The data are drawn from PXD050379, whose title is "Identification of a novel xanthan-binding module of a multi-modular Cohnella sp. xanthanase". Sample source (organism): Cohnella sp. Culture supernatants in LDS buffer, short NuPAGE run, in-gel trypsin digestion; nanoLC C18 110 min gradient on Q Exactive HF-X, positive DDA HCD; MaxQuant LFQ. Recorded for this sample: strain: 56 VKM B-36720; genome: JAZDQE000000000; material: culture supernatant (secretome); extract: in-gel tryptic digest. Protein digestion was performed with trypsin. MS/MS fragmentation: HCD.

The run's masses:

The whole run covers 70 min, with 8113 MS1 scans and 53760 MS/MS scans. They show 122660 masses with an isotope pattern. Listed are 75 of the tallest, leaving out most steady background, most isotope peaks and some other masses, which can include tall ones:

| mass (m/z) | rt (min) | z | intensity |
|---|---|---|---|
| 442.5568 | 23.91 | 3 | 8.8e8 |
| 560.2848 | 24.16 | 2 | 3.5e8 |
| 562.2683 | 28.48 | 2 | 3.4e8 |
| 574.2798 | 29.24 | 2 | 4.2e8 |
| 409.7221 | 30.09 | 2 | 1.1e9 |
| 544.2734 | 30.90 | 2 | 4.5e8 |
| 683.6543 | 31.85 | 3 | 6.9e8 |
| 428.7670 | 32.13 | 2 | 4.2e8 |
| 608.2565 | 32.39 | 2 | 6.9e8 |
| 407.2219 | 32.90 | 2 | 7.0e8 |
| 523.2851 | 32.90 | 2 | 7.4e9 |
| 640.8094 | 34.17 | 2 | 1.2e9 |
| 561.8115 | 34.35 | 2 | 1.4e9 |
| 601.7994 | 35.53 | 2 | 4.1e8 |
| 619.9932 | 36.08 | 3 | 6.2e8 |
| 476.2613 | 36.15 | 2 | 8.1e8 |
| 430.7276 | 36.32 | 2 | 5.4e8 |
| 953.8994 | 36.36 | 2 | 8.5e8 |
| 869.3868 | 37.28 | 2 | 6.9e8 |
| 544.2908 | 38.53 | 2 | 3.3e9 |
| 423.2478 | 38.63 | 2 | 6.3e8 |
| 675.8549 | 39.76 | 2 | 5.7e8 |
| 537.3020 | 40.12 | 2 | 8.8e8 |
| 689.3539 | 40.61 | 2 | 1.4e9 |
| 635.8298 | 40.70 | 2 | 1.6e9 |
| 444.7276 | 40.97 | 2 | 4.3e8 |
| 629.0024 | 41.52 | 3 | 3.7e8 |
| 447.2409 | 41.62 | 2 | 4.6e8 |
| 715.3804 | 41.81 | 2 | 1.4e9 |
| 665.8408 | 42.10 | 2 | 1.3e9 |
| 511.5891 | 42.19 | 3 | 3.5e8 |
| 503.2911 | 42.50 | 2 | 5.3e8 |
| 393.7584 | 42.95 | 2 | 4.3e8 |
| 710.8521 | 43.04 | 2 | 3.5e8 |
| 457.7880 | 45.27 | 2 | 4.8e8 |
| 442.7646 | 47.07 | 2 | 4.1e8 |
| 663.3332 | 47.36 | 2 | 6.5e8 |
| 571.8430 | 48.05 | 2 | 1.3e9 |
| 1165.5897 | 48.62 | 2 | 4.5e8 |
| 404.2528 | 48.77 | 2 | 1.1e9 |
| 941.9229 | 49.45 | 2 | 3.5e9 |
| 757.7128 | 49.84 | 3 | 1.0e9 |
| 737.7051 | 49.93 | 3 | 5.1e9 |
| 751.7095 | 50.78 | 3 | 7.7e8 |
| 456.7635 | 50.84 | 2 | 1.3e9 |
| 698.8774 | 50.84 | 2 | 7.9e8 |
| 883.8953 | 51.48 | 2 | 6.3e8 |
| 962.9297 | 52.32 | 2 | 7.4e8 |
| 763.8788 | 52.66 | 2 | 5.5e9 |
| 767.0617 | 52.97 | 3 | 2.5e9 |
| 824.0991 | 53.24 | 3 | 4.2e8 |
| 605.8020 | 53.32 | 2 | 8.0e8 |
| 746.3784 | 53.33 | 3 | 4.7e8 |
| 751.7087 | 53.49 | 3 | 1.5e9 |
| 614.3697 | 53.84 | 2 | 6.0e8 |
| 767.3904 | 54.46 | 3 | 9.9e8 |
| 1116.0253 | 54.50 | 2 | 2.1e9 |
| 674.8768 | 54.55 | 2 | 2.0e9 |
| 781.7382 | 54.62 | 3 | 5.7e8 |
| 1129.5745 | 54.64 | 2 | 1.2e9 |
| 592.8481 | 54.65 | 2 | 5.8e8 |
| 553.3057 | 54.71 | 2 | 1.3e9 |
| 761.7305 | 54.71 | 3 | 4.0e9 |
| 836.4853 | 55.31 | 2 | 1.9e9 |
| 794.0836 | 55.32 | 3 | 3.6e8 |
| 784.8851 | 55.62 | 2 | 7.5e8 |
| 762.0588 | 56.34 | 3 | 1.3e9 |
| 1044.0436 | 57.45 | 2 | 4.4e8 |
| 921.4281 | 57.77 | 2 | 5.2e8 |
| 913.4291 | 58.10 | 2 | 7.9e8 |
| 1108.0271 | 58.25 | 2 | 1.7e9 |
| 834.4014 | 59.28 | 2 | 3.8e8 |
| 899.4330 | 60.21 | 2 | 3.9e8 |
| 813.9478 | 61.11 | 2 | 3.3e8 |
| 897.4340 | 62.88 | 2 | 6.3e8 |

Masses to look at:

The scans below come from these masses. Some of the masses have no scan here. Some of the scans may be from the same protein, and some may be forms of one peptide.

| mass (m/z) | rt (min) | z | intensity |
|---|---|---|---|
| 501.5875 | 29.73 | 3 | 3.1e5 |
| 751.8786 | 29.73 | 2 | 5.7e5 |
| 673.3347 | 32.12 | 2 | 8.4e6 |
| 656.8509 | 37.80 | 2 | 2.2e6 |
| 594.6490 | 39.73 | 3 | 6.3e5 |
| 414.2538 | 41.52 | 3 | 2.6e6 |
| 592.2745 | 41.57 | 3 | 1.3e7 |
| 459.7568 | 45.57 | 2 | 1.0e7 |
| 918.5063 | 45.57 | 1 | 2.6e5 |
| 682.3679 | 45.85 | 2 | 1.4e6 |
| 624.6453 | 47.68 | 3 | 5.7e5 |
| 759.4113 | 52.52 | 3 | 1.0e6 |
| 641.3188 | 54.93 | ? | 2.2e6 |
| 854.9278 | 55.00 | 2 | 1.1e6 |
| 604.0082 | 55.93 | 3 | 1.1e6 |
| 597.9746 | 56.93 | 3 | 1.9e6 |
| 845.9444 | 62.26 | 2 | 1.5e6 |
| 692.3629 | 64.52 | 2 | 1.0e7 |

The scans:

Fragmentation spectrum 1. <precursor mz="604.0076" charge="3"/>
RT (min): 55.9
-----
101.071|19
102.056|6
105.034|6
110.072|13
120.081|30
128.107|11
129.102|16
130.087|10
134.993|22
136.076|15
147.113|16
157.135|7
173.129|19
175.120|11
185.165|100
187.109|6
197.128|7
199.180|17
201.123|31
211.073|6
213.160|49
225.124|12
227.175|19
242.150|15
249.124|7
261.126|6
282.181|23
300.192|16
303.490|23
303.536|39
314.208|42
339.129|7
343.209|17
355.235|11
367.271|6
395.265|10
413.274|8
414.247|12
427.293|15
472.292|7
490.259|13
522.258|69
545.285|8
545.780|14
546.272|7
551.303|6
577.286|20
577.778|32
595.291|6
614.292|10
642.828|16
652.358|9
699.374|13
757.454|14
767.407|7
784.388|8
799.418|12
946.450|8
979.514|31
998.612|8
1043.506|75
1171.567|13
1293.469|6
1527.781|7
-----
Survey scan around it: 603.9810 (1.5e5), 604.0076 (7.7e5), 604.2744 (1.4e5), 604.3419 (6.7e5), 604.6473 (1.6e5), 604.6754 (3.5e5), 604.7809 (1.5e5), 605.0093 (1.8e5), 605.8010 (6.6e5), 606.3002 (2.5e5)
Likeliest peptide: IVSILLQPFM(ox)THAPAR
P(correct): 99%
Identified fragments:
- 101.071: imm Q
- 110.072: imm H
- 120.081: imm F
- 173.129: int(SI-CO)
- 175.120: y1
- 185.165: a2
- 187.109: int(VS)
- 199.180: int(IL-CO)
- 201.123: int(SI)
- 213.160: b2
- 227.175: int(IL)
- 242.150: int(LQ)
- 282.181: b3-H2O
- 300.192: b3
- 314.208: int(SIL)
- 343.209: y3
- 355.235: int(LLQ)
- 395.265: b4-H2O
- 413.274: b4
- 414.247: y4
- 427.293: int(SILL)
- 490.259: y9-CH4SO 2+
- 522.258: y9 2+
- 551.303: y5
- 577.286: y10-H2O 2+
- 577.778: y10-NH3 2+
- 642.828: y11 2+
- 652.358: y6
- 699.374: y12 2+
- 799.418: y14 2+
- 946.450: y8
- 979.514: y9-CH4SO
- 1043.506: y9
- 1171.567: y10

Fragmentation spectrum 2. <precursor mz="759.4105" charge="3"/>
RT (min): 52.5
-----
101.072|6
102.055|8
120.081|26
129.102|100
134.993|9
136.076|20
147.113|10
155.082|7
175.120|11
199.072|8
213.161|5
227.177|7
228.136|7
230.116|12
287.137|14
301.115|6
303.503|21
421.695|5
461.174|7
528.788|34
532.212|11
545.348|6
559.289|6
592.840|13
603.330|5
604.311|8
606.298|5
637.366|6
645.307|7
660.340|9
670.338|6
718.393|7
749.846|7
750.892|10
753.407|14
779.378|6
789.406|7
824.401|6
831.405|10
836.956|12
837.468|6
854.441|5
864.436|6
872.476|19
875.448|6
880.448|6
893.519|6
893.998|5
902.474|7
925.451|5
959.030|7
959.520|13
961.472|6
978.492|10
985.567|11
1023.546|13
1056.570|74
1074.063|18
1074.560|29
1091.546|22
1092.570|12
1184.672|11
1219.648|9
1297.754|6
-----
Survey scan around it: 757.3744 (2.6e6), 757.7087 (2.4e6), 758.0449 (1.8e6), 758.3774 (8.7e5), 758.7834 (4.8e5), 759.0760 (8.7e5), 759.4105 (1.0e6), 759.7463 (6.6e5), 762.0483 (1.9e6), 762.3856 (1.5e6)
Likeliest peptide: KTEMINNFIKPGLEDLAVSR at M+1
P(correct): 99%
Identified fragments:
- 102.055: imm E
- 120.081: imm F
- 175.120: y1
- 528.788: y10 2+
- 545.348: y5
- 592.840: y11 2+
- 753.407: precursor-NH3 3+
- 789.406: y7
- 831.405: b7
- 836.956: y15 2+
- 959.030: y17 2+
- 959.520: y9
- 1023.546: y18 2+
- 1056.570: y10
- 1074.063: y19 2+
- 1074.560: y19 2+ isotope
- 1091.546: b9
- 1184.672: y11
- 1219.648: b10
- 1297.754: y12

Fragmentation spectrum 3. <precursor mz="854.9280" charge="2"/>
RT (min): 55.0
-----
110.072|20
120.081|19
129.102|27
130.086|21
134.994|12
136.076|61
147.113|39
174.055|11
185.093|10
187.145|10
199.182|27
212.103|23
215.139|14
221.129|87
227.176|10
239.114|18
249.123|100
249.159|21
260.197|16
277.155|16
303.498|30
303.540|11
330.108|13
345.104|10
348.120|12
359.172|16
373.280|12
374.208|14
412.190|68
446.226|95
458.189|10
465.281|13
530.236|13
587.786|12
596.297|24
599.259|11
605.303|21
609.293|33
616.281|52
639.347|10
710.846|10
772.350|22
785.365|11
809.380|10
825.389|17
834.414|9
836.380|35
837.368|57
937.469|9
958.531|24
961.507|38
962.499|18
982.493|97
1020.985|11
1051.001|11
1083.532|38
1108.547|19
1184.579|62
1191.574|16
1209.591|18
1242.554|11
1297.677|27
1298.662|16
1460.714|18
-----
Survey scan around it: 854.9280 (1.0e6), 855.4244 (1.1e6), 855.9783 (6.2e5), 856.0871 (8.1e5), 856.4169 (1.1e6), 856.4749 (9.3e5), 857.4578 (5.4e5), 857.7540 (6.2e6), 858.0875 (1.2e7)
Likeliest peptide: TFYITTPIYYPSDK
P(correct): 99%
Identified fragments:
- 120.081: imm F
- 129.102: y1-H2O
- 130.086: y1-NH3
- 136.076: imm Y
- 147.113: y1
- 185.093: int(PS)
- 187.145: int(IT-CO)
- 215.139: int(IT)
- 221.129: a2
- 249.123: b2
- 249.159: int(YI-CO)
- 277.155: int(YI)
- 374.208: int(PIY)
- 412.190: b3
- 446.226: y4
- 609.293: y5
- 772.350: y6
- 982.493: y8
- 1083.532: y9
- 1184.579: y10
- 1297.677: y11
- 1460.714: y12

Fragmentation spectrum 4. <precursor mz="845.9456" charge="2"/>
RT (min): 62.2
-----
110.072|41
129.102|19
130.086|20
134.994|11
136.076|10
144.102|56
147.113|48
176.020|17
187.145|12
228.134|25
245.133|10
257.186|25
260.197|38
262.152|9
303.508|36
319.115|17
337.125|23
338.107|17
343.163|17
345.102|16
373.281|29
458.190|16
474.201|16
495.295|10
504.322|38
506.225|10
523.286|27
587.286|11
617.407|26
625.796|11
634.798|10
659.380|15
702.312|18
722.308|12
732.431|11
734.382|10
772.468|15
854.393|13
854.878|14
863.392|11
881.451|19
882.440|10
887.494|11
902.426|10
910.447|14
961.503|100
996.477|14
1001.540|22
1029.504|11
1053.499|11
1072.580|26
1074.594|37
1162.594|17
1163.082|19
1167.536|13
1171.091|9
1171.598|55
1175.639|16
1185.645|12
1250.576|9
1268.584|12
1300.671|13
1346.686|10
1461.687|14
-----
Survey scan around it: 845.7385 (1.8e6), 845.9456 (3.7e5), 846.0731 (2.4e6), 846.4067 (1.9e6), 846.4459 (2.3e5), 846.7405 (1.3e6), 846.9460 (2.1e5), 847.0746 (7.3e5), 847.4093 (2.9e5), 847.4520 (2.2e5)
Likeliest peptide: LNYDLANDLGNLLSR
P(correct): 90%
Identified fragments:
- 136.076: imm Y
- 228.134: b2
- 262.152: y2
- 506.225: b4
- 659.380: y6
- 772.468: y7
- 887.494: y8
- 1001.540: y9
- 1072.580: y10
- 1185.645: y11
- 1300.671: y12

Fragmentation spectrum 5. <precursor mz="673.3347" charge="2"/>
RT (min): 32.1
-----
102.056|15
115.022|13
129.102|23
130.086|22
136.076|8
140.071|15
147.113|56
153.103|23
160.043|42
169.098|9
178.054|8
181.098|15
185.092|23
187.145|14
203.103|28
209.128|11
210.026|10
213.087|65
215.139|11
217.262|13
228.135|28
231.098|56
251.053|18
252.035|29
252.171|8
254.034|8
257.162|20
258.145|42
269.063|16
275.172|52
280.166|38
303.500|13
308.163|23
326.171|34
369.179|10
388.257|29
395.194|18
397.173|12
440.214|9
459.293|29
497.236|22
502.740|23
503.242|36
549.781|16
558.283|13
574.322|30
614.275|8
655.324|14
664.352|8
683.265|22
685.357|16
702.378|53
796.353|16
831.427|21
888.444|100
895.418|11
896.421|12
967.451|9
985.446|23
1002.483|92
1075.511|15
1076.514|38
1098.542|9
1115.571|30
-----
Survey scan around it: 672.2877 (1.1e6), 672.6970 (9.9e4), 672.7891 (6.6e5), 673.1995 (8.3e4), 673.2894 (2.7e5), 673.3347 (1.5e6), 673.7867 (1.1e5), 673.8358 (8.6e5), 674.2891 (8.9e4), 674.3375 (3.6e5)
Likeliest peptide: ETLNGEQDAIQK
P(correct): 99%
Identified fragments:
- 102.056: a1
- 129.102: y1-H2O
- 130.086: y1-NH3
- 147.113: y1
- 187.145: int(TL-CO)
- 203.103: a2
- 213.087: b2-H2O
- 215.139: int(TL)
- 228.135: int(LN)
- 231.098: b2
- 257.162: y2-H2O
- 258.145: y2-NH3
- 275.172: y2
- 326.171: b3-H2O
- 388.257: y3
- 440.214: b4-H2O
- 459.293: y4
- 497.236: b5-H2O
- 549.781: y10-NH3 2+
- 558.283: y10 2+
- 574.322: y5
- 685.357: y6-NH3
- 702.378: y6
- 831.427: y7
- 888.444: y8
- 1002.483: y9
- 1098.542: y10-NH3
- 1115.571: y10

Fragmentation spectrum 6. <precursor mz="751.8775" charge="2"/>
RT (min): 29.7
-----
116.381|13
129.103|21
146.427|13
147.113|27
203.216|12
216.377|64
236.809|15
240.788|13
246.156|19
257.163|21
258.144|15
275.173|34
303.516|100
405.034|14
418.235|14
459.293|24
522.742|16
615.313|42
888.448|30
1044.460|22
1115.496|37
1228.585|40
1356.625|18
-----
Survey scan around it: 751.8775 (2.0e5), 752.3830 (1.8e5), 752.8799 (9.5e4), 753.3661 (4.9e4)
Against scan 5, this peptide measures about 157.09 Da heavier. Recurring here: scan 5's y1, y2, y4 and y8.
Likeliest peptide: RETLN(deam)GEQDAIQK
P(correct): 90%
Identified fragments:
- 129.103: y1-H2O
- 147.113: y1
- 257.163: y2-H2O
- 258.144: y2-NH3
- 275.173: y2
- 459.293: y4
- 522.742: b9 2+
- 615.313: b5
- 888.448: y8
- 1044.460: b9
- 1115.496: b10
- 1228.585: b11
- 1356.625: b12

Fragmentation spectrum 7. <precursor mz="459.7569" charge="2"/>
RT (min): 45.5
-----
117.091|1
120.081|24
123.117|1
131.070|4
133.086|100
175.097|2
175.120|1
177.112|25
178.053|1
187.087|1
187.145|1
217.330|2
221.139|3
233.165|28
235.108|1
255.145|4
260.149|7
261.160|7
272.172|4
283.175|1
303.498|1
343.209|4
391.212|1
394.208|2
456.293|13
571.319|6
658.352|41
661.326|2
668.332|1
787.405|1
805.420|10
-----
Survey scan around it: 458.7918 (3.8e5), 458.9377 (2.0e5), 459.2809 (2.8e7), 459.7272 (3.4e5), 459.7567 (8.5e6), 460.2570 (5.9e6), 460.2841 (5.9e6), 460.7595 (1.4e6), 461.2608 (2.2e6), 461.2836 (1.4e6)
Likeliest peptide: LFSDLAPR
P(correct): 99%
Identified fragments:
- 120.081: imm F
- 175.120: y1
- 233.165: a2
- 235.108: int(FS)
- 255.145: y2-NH3
- 261.160: b2
- 272.172: y2
- 343.209: y3
- 394.208: y7-H2O 2+
- 456.293: y4
- 571.319: y5
- 658.352: y6
- 787.405: y7-H2O
- 805.420: y7

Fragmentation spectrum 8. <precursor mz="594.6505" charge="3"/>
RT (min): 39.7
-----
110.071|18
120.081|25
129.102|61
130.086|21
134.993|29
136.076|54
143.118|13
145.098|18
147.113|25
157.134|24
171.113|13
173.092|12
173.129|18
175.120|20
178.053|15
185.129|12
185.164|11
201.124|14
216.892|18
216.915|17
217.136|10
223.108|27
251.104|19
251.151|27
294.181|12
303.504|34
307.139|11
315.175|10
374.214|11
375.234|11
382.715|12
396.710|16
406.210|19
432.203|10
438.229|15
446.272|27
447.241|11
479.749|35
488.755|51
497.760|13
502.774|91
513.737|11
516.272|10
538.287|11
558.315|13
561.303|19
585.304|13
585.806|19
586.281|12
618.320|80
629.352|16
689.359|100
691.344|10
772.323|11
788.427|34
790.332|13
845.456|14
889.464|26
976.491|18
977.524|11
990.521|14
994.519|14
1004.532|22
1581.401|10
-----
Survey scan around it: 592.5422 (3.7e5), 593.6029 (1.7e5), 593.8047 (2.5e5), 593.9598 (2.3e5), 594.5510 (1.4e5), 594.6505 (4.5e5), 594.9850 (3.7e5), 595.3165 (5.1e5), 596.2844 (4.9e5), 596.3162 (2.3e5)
Likeliest peptide: LHIGHAYTTVAGDAISR
P(correct): 99%
Identified fragments:
- 110.071: imm H
- 136.076: imm Y
- 143.118: int(IG-CO)
- 157.134: int(AI-CO)
- 171.113: int(IG)
- 173.129: int(TV-CO)
- 175.120: y1
- 185.129: int(AI)
- 201.124: int(TV)
- 251.151: b2
- 315.175: b6 2+
- 375.234: y3
- 396.710: b7 2+
- 438.229: b8-H2O 2+
- 446.272: y4
- 447.241: b8 2+
- 488.755: b9-H2O 2+
- 497.760: b9 2+
- 538.287: b10-H2O 2+
- 558.315: b5
- 561.303: y5
- 618.320: y6
- 629.352: b6
- 689.359: y7
- 788.427: y8
- 889.464: y9
- 976.491: b9-H2O
- 990.521: y10
- 994.519: b9

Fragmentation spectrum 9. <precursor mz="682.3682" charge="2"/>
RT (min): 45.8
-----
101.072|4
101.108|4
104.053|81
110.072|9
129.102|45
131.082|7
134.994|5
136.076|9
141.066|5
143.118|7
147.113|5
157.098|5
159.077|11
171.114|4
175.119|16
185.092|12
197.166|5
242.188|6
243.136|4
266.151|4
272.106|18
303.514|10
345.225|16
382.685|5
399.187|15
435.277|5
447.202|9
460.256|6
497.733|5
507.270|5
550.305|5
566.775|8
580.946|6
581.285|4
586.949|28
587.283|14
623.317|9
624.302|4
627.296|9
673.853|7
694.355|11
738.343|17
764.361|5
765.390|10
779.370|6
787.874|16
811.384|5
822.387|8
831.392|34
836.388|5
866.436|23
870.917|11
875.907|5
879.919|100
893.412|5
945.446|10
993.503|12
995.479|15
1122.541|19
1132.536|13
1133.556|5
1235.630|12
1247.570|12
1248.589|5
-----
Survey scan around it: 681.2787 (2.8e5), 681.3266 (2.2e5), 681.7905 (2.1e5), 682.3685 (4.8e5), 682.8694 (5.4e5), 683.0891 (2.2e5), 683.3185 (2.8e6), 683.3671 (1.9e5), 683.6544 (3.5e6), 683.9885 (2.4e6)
Likeliest peptide: none found

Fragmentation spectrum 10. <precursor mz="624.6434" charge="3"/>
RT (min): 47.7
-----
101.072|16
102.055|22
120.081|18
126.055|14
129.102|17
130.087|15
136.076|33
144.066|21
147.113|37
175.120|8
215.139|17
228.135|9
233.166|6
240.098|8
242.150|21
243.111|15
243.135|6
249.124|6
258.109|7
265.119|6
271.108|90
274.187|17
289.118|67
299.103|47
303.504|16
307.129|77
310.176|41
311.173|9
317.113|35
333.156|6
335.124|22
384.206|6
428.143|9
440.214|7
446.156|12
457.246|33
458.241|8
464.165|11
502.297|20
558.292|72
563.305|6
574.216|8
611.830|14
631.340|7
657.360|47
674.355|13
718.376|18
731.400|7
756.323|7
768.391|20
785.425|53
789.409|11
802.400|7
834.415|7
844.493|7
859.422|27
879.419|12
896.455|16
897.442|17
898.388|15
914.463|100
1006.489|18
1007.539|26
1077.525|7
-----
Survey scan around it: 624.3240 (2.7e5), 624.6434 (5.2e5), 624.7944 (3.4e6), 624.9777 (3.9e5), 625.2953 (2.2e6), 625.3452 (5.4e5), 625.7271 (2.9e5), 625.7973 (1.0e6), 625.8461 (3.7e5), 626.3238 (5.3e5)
Likeliest peptide: GEWSHGMILAASEGGQLK at M+1
P(correct): 90%
Identified fragments:
- 101.072: imm Q
- 102.055: imm E
- 129.102: y1-H2O
- 130.087: y1-NH3
- 147.113: y1
- 502.297: y5
- 631.340: y6
- 718.376: y7
- 789.409: y8
- 834.415: y16-NH3 2+
- 898.388: b8

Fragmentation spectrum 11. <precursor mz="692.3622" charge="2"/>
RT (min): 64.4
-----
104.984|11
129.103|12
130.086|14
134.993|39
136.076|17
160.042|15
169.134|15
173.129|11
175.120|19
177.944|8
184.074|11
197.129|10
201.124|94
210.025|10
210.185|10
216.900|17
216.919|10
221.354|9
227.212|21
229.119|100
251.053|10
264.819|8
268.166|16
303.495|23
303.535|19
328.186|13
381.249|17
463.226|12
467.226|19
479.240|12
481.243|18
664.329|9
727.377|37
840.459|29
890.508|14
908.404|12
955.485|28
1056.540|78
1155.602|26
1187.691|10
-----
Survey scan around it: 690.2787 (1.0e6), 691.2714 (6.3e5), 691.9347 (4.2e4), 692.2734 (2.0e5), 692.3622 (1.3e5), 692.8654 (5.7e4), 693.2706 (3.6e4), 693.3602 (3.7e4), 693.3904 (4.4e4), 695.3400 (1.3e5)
Likeliest peptide: DLVTDLFLYER
P(correct): 99%
Identified fragments:
- 136.076: imm Y
- 175.120: y1
- 201.124: a2
- 229.119: b2
- 328.186: b3
- 467.226: y3
- 727.377: y5
- 840.459: y6
- 955.485: y7
- 1056.540: y8
- 1155.602: y9

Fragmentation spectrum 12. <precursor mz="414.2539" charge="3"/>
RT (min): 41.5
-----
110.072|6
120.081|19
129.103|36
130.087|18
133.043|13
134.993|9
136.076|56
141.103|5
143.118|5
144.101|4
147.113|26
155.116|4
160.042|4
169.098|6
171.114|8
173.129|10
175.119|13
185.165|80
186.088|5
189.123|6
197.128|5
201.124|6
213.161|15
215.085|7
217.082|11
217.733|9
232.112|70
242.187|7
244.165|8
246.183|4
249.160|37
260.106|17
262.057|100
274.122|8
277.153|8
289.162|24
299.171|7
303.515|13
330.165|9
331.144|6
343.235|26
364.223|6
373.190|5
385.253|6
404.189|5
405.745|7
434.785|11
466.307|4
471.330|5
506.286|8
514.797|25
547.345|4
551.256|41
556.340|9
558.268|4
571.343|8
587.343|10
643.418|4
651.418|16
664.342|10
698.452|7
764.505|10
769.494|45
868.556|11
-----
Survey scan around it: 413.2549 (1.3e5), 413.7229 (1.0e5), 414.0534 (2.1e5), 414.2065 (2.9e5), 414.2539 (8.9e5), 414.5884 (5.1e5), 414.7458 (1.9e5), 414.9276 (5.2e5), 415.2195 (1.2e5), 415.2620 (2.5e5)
Likeliest peptide: VIC(cam)VANLKPVK
P(correct): 99%
Identified fragments:
- 129.103: y1-H2O
- 130.087: y1-NH3
- 133.043: imm C(cam)
- 147.113: y1
- 185.165: a2
- 213.161: b2
- 246.183: y2
- 299.171: int(ANL)
- 331.144: int(C(cam)VA)
- 343.235: y3
- 373.190: b3
- 385.253: y7 2+
- 434.785: y8 2+
- 471.330: y4
- 506.286: y9-NH3 2+
- 514.797: y9 2+
- 571.343: y10 2+
- 698.452: y6
- 769.494: y7
- 868.556: y8

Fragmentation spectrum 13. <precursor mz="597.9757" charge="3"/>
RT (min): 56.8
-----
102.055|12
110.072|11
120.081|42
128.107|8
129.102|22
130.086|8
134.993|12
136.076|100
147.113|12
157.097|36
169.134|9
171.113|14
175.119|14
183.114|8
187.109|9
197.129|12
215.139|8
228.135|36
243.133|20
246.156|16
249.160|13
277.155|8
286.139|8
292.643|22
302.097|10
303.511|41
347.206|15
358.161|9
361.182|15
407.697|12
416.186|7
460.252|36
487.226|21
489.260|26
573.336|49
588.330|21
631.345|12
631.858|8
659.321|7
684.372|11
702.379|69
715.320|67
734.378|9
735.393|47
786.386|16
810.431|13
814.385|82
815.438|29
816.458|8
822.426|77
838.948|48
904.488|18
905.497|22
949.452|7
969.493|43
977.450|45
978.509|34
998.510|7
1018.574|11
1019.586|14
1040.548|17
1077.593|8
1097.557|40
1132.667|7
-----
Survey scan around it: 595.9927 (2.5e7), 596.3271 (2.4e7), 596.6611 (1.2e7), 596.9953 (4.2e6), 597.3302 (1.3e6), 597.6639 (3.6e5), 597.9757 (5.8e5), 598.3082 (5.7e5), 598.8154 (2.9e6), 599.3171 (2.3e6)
Likeliest peptide: RGDSAPMVYLELVDRA
P(correct): 99%
Identified fragments:
- 102.055: imm E
- 136.076: imm Y
- 215.139: int(LE-CO)
- 243.133: int(LE)
- 246.156: y2
- 249.160: int(YL-CO)
- 277.155: int(YL)
- 292.643: b6 2+
- 358.161: b7 2+
- 361.182: y3
- 407.697: b8 2+
- 416.186: b4
- 460.252: y4
- 487.226: b5
- 573.336: y5
- 684.372: y6-H2O
- 702.379: y6
- 715.320: b7
- 814.385: b8
- 949.452: a9
- 977.450: b9
- 1077.593: y9

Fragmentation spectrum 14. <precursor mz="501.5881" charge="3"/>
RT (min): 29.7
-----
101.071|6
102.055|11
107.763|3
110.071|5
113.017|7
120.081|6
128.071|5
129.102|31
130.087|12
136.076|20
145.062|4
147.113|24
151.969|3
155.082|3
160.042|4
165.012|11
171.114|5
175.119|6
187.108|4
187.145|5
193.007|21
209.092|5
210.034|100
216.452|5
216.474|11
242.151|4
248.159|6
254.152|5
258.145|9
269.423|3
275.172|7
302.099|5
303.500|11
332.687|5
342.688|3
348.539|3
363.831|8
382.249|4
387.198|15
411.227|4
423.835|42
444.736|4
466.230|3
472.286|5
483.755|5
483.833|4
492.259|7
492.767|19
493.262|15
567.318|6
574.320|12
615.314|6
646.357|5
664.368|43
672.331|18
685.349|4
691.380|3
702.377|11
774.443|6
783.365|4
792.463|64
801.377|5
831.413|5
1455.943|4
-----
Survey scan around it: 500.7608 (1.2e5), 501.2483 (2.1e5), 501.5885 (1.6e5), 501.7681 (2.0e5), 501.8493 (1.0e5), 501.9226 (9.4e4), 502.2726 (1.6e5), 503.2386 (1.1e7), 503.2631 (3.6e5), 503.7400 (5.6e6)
The same neutral mass as scan 6, in a different charge state and at about the same time. Shared peaks include that scan's b5, y1 and y2.
Likeliest peptide: RETLN(deam)GEQDAIQK
P(correct): 98%
Identified fragments:
- 101.071: imm Q
- 102.055: imm E
- 129.102: y1-H2O
- 130.087: y1-NH3
- 147.113: y1
- 258.145: y2-NH3
- 275.172: y2
- 342.688: y6-H2O 2+
- 387.198: b3
- 574.320: y5
- 615.314: b5
- 672.331: b6
- 685.349: y6-NH3
- 702.377: y6
- 783.365: b7-H2O
- 801.377: b7
- 831.413: y7

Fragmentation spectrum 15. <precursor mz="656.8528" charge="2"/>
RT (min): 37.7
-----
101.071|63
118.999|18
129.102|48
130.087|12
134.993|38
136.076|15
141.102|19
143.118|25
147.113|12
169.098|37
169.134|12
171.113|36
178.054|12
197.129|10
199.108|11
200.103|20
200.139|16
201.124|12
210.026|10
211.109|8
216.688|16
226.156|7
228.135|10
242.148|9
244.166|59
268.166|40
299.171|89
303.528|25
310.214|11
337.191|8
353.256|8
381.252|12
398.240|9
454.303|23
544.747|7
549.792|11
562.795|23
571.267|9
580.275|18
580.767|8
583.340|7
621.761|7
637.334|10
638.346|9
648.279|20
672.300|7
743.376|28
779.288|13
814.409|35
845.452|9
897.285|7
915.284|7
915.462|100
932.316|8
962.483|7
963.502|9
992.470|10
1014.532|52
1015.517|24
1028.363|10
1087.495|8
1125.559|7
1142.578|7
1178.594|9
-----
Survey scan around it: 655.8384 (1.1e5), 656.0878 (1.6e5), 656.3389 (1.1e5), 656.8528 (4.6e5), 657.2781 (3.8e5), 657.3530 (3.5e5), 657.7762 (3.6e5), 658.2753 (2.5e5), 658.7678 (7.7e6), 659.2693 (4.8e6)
Likeliest peptide: VAQVTAC(cam)EPIPK
P(correct): 99%
Identified fragments:
- 101.071: imm Q
- 129.102: y1-H2O
- 130.087: y1-NH3
- 143.118: a2
- 147.113: y1
- 171.113: b2
- 200.103: int(AQ)
- 200.139: int(QV-CO)
- 201.124: int(VT)
- 226.156: y2-H2O
- 228.135: int(QV)
- 244.166: y2
- 299.171: b3
- 398.240: b4
- 454.303: y4
- 562.795: y10-H2O 2+
- 583.340: y5
- 743.376: y6
- 814.409: y7
- 915.462: y8
- 1014.532: y9
- 1125.559: y10-NH3
- 1142.578: y10

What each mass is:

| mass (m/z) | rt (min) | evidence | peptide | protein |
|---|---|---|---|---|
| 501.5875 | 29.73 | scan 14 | RETLN(deam)GEQDAIQK | rplQ |
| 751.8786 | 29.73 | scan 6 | RETLN(deam)GEQDAIQK | rplQ |
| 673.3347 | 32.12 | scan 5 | ETLNGEQDAIQK | rplQ |
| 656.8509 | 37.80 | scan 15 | VAQVTAC(cam)EPIPK | metG |
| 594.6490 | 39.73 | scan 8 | LHIGHAYTTVAGDAISR | metG |
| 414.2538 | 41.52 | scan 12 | VIC(cam)VANLKPVK | metG |
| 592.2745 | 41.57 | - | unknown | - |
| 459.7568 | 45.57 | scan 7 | LFSDLAPR | rplQ |
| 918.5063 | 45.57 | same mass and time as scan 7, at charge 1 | LFSDLAPR | rplQ |
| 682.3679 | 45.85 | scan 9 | unknown | - |
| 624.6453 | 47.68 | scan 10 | GEWSHGMILAASEGGQLK at M+1 | metG |
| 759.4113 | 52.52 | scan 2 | KTEMINNFIKPGLEDLAVSR at M+1 | a variant or close relative of metG |
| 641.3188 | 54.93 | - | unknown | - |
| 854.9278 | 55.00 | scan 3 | TFYITTPIYYPSDK | metG |
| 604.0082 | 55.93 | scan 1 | IVSILLQPFM(ox)THAPAR | metG |
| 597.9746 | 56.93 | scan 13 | RGDSAPMVYLELVDRA | rplQ |
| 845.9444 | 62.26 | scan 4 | LNYDLANDLGNLLSR | metG |
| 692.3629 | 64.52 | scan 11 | DLVTDLFLYER | rplQ |

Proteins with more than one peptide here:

- Scans 1, 2, 3, 4, 8, 10, 12 and 15: 8 peptides of Methionine--tRNA ligase (metG, A0ABT6TER2, Cohnella hashimotonis) or of its close relatives.
- Scans 5, 6, 7, 11, 13 and 14: 5 peptides of Large ribosomal subunit protein bL17 (rplQ, A0ABT6TBV0, Cohnella hashimotonis). These scans cover residues 19-29, 68-88 and 106-121 of its 121 residues.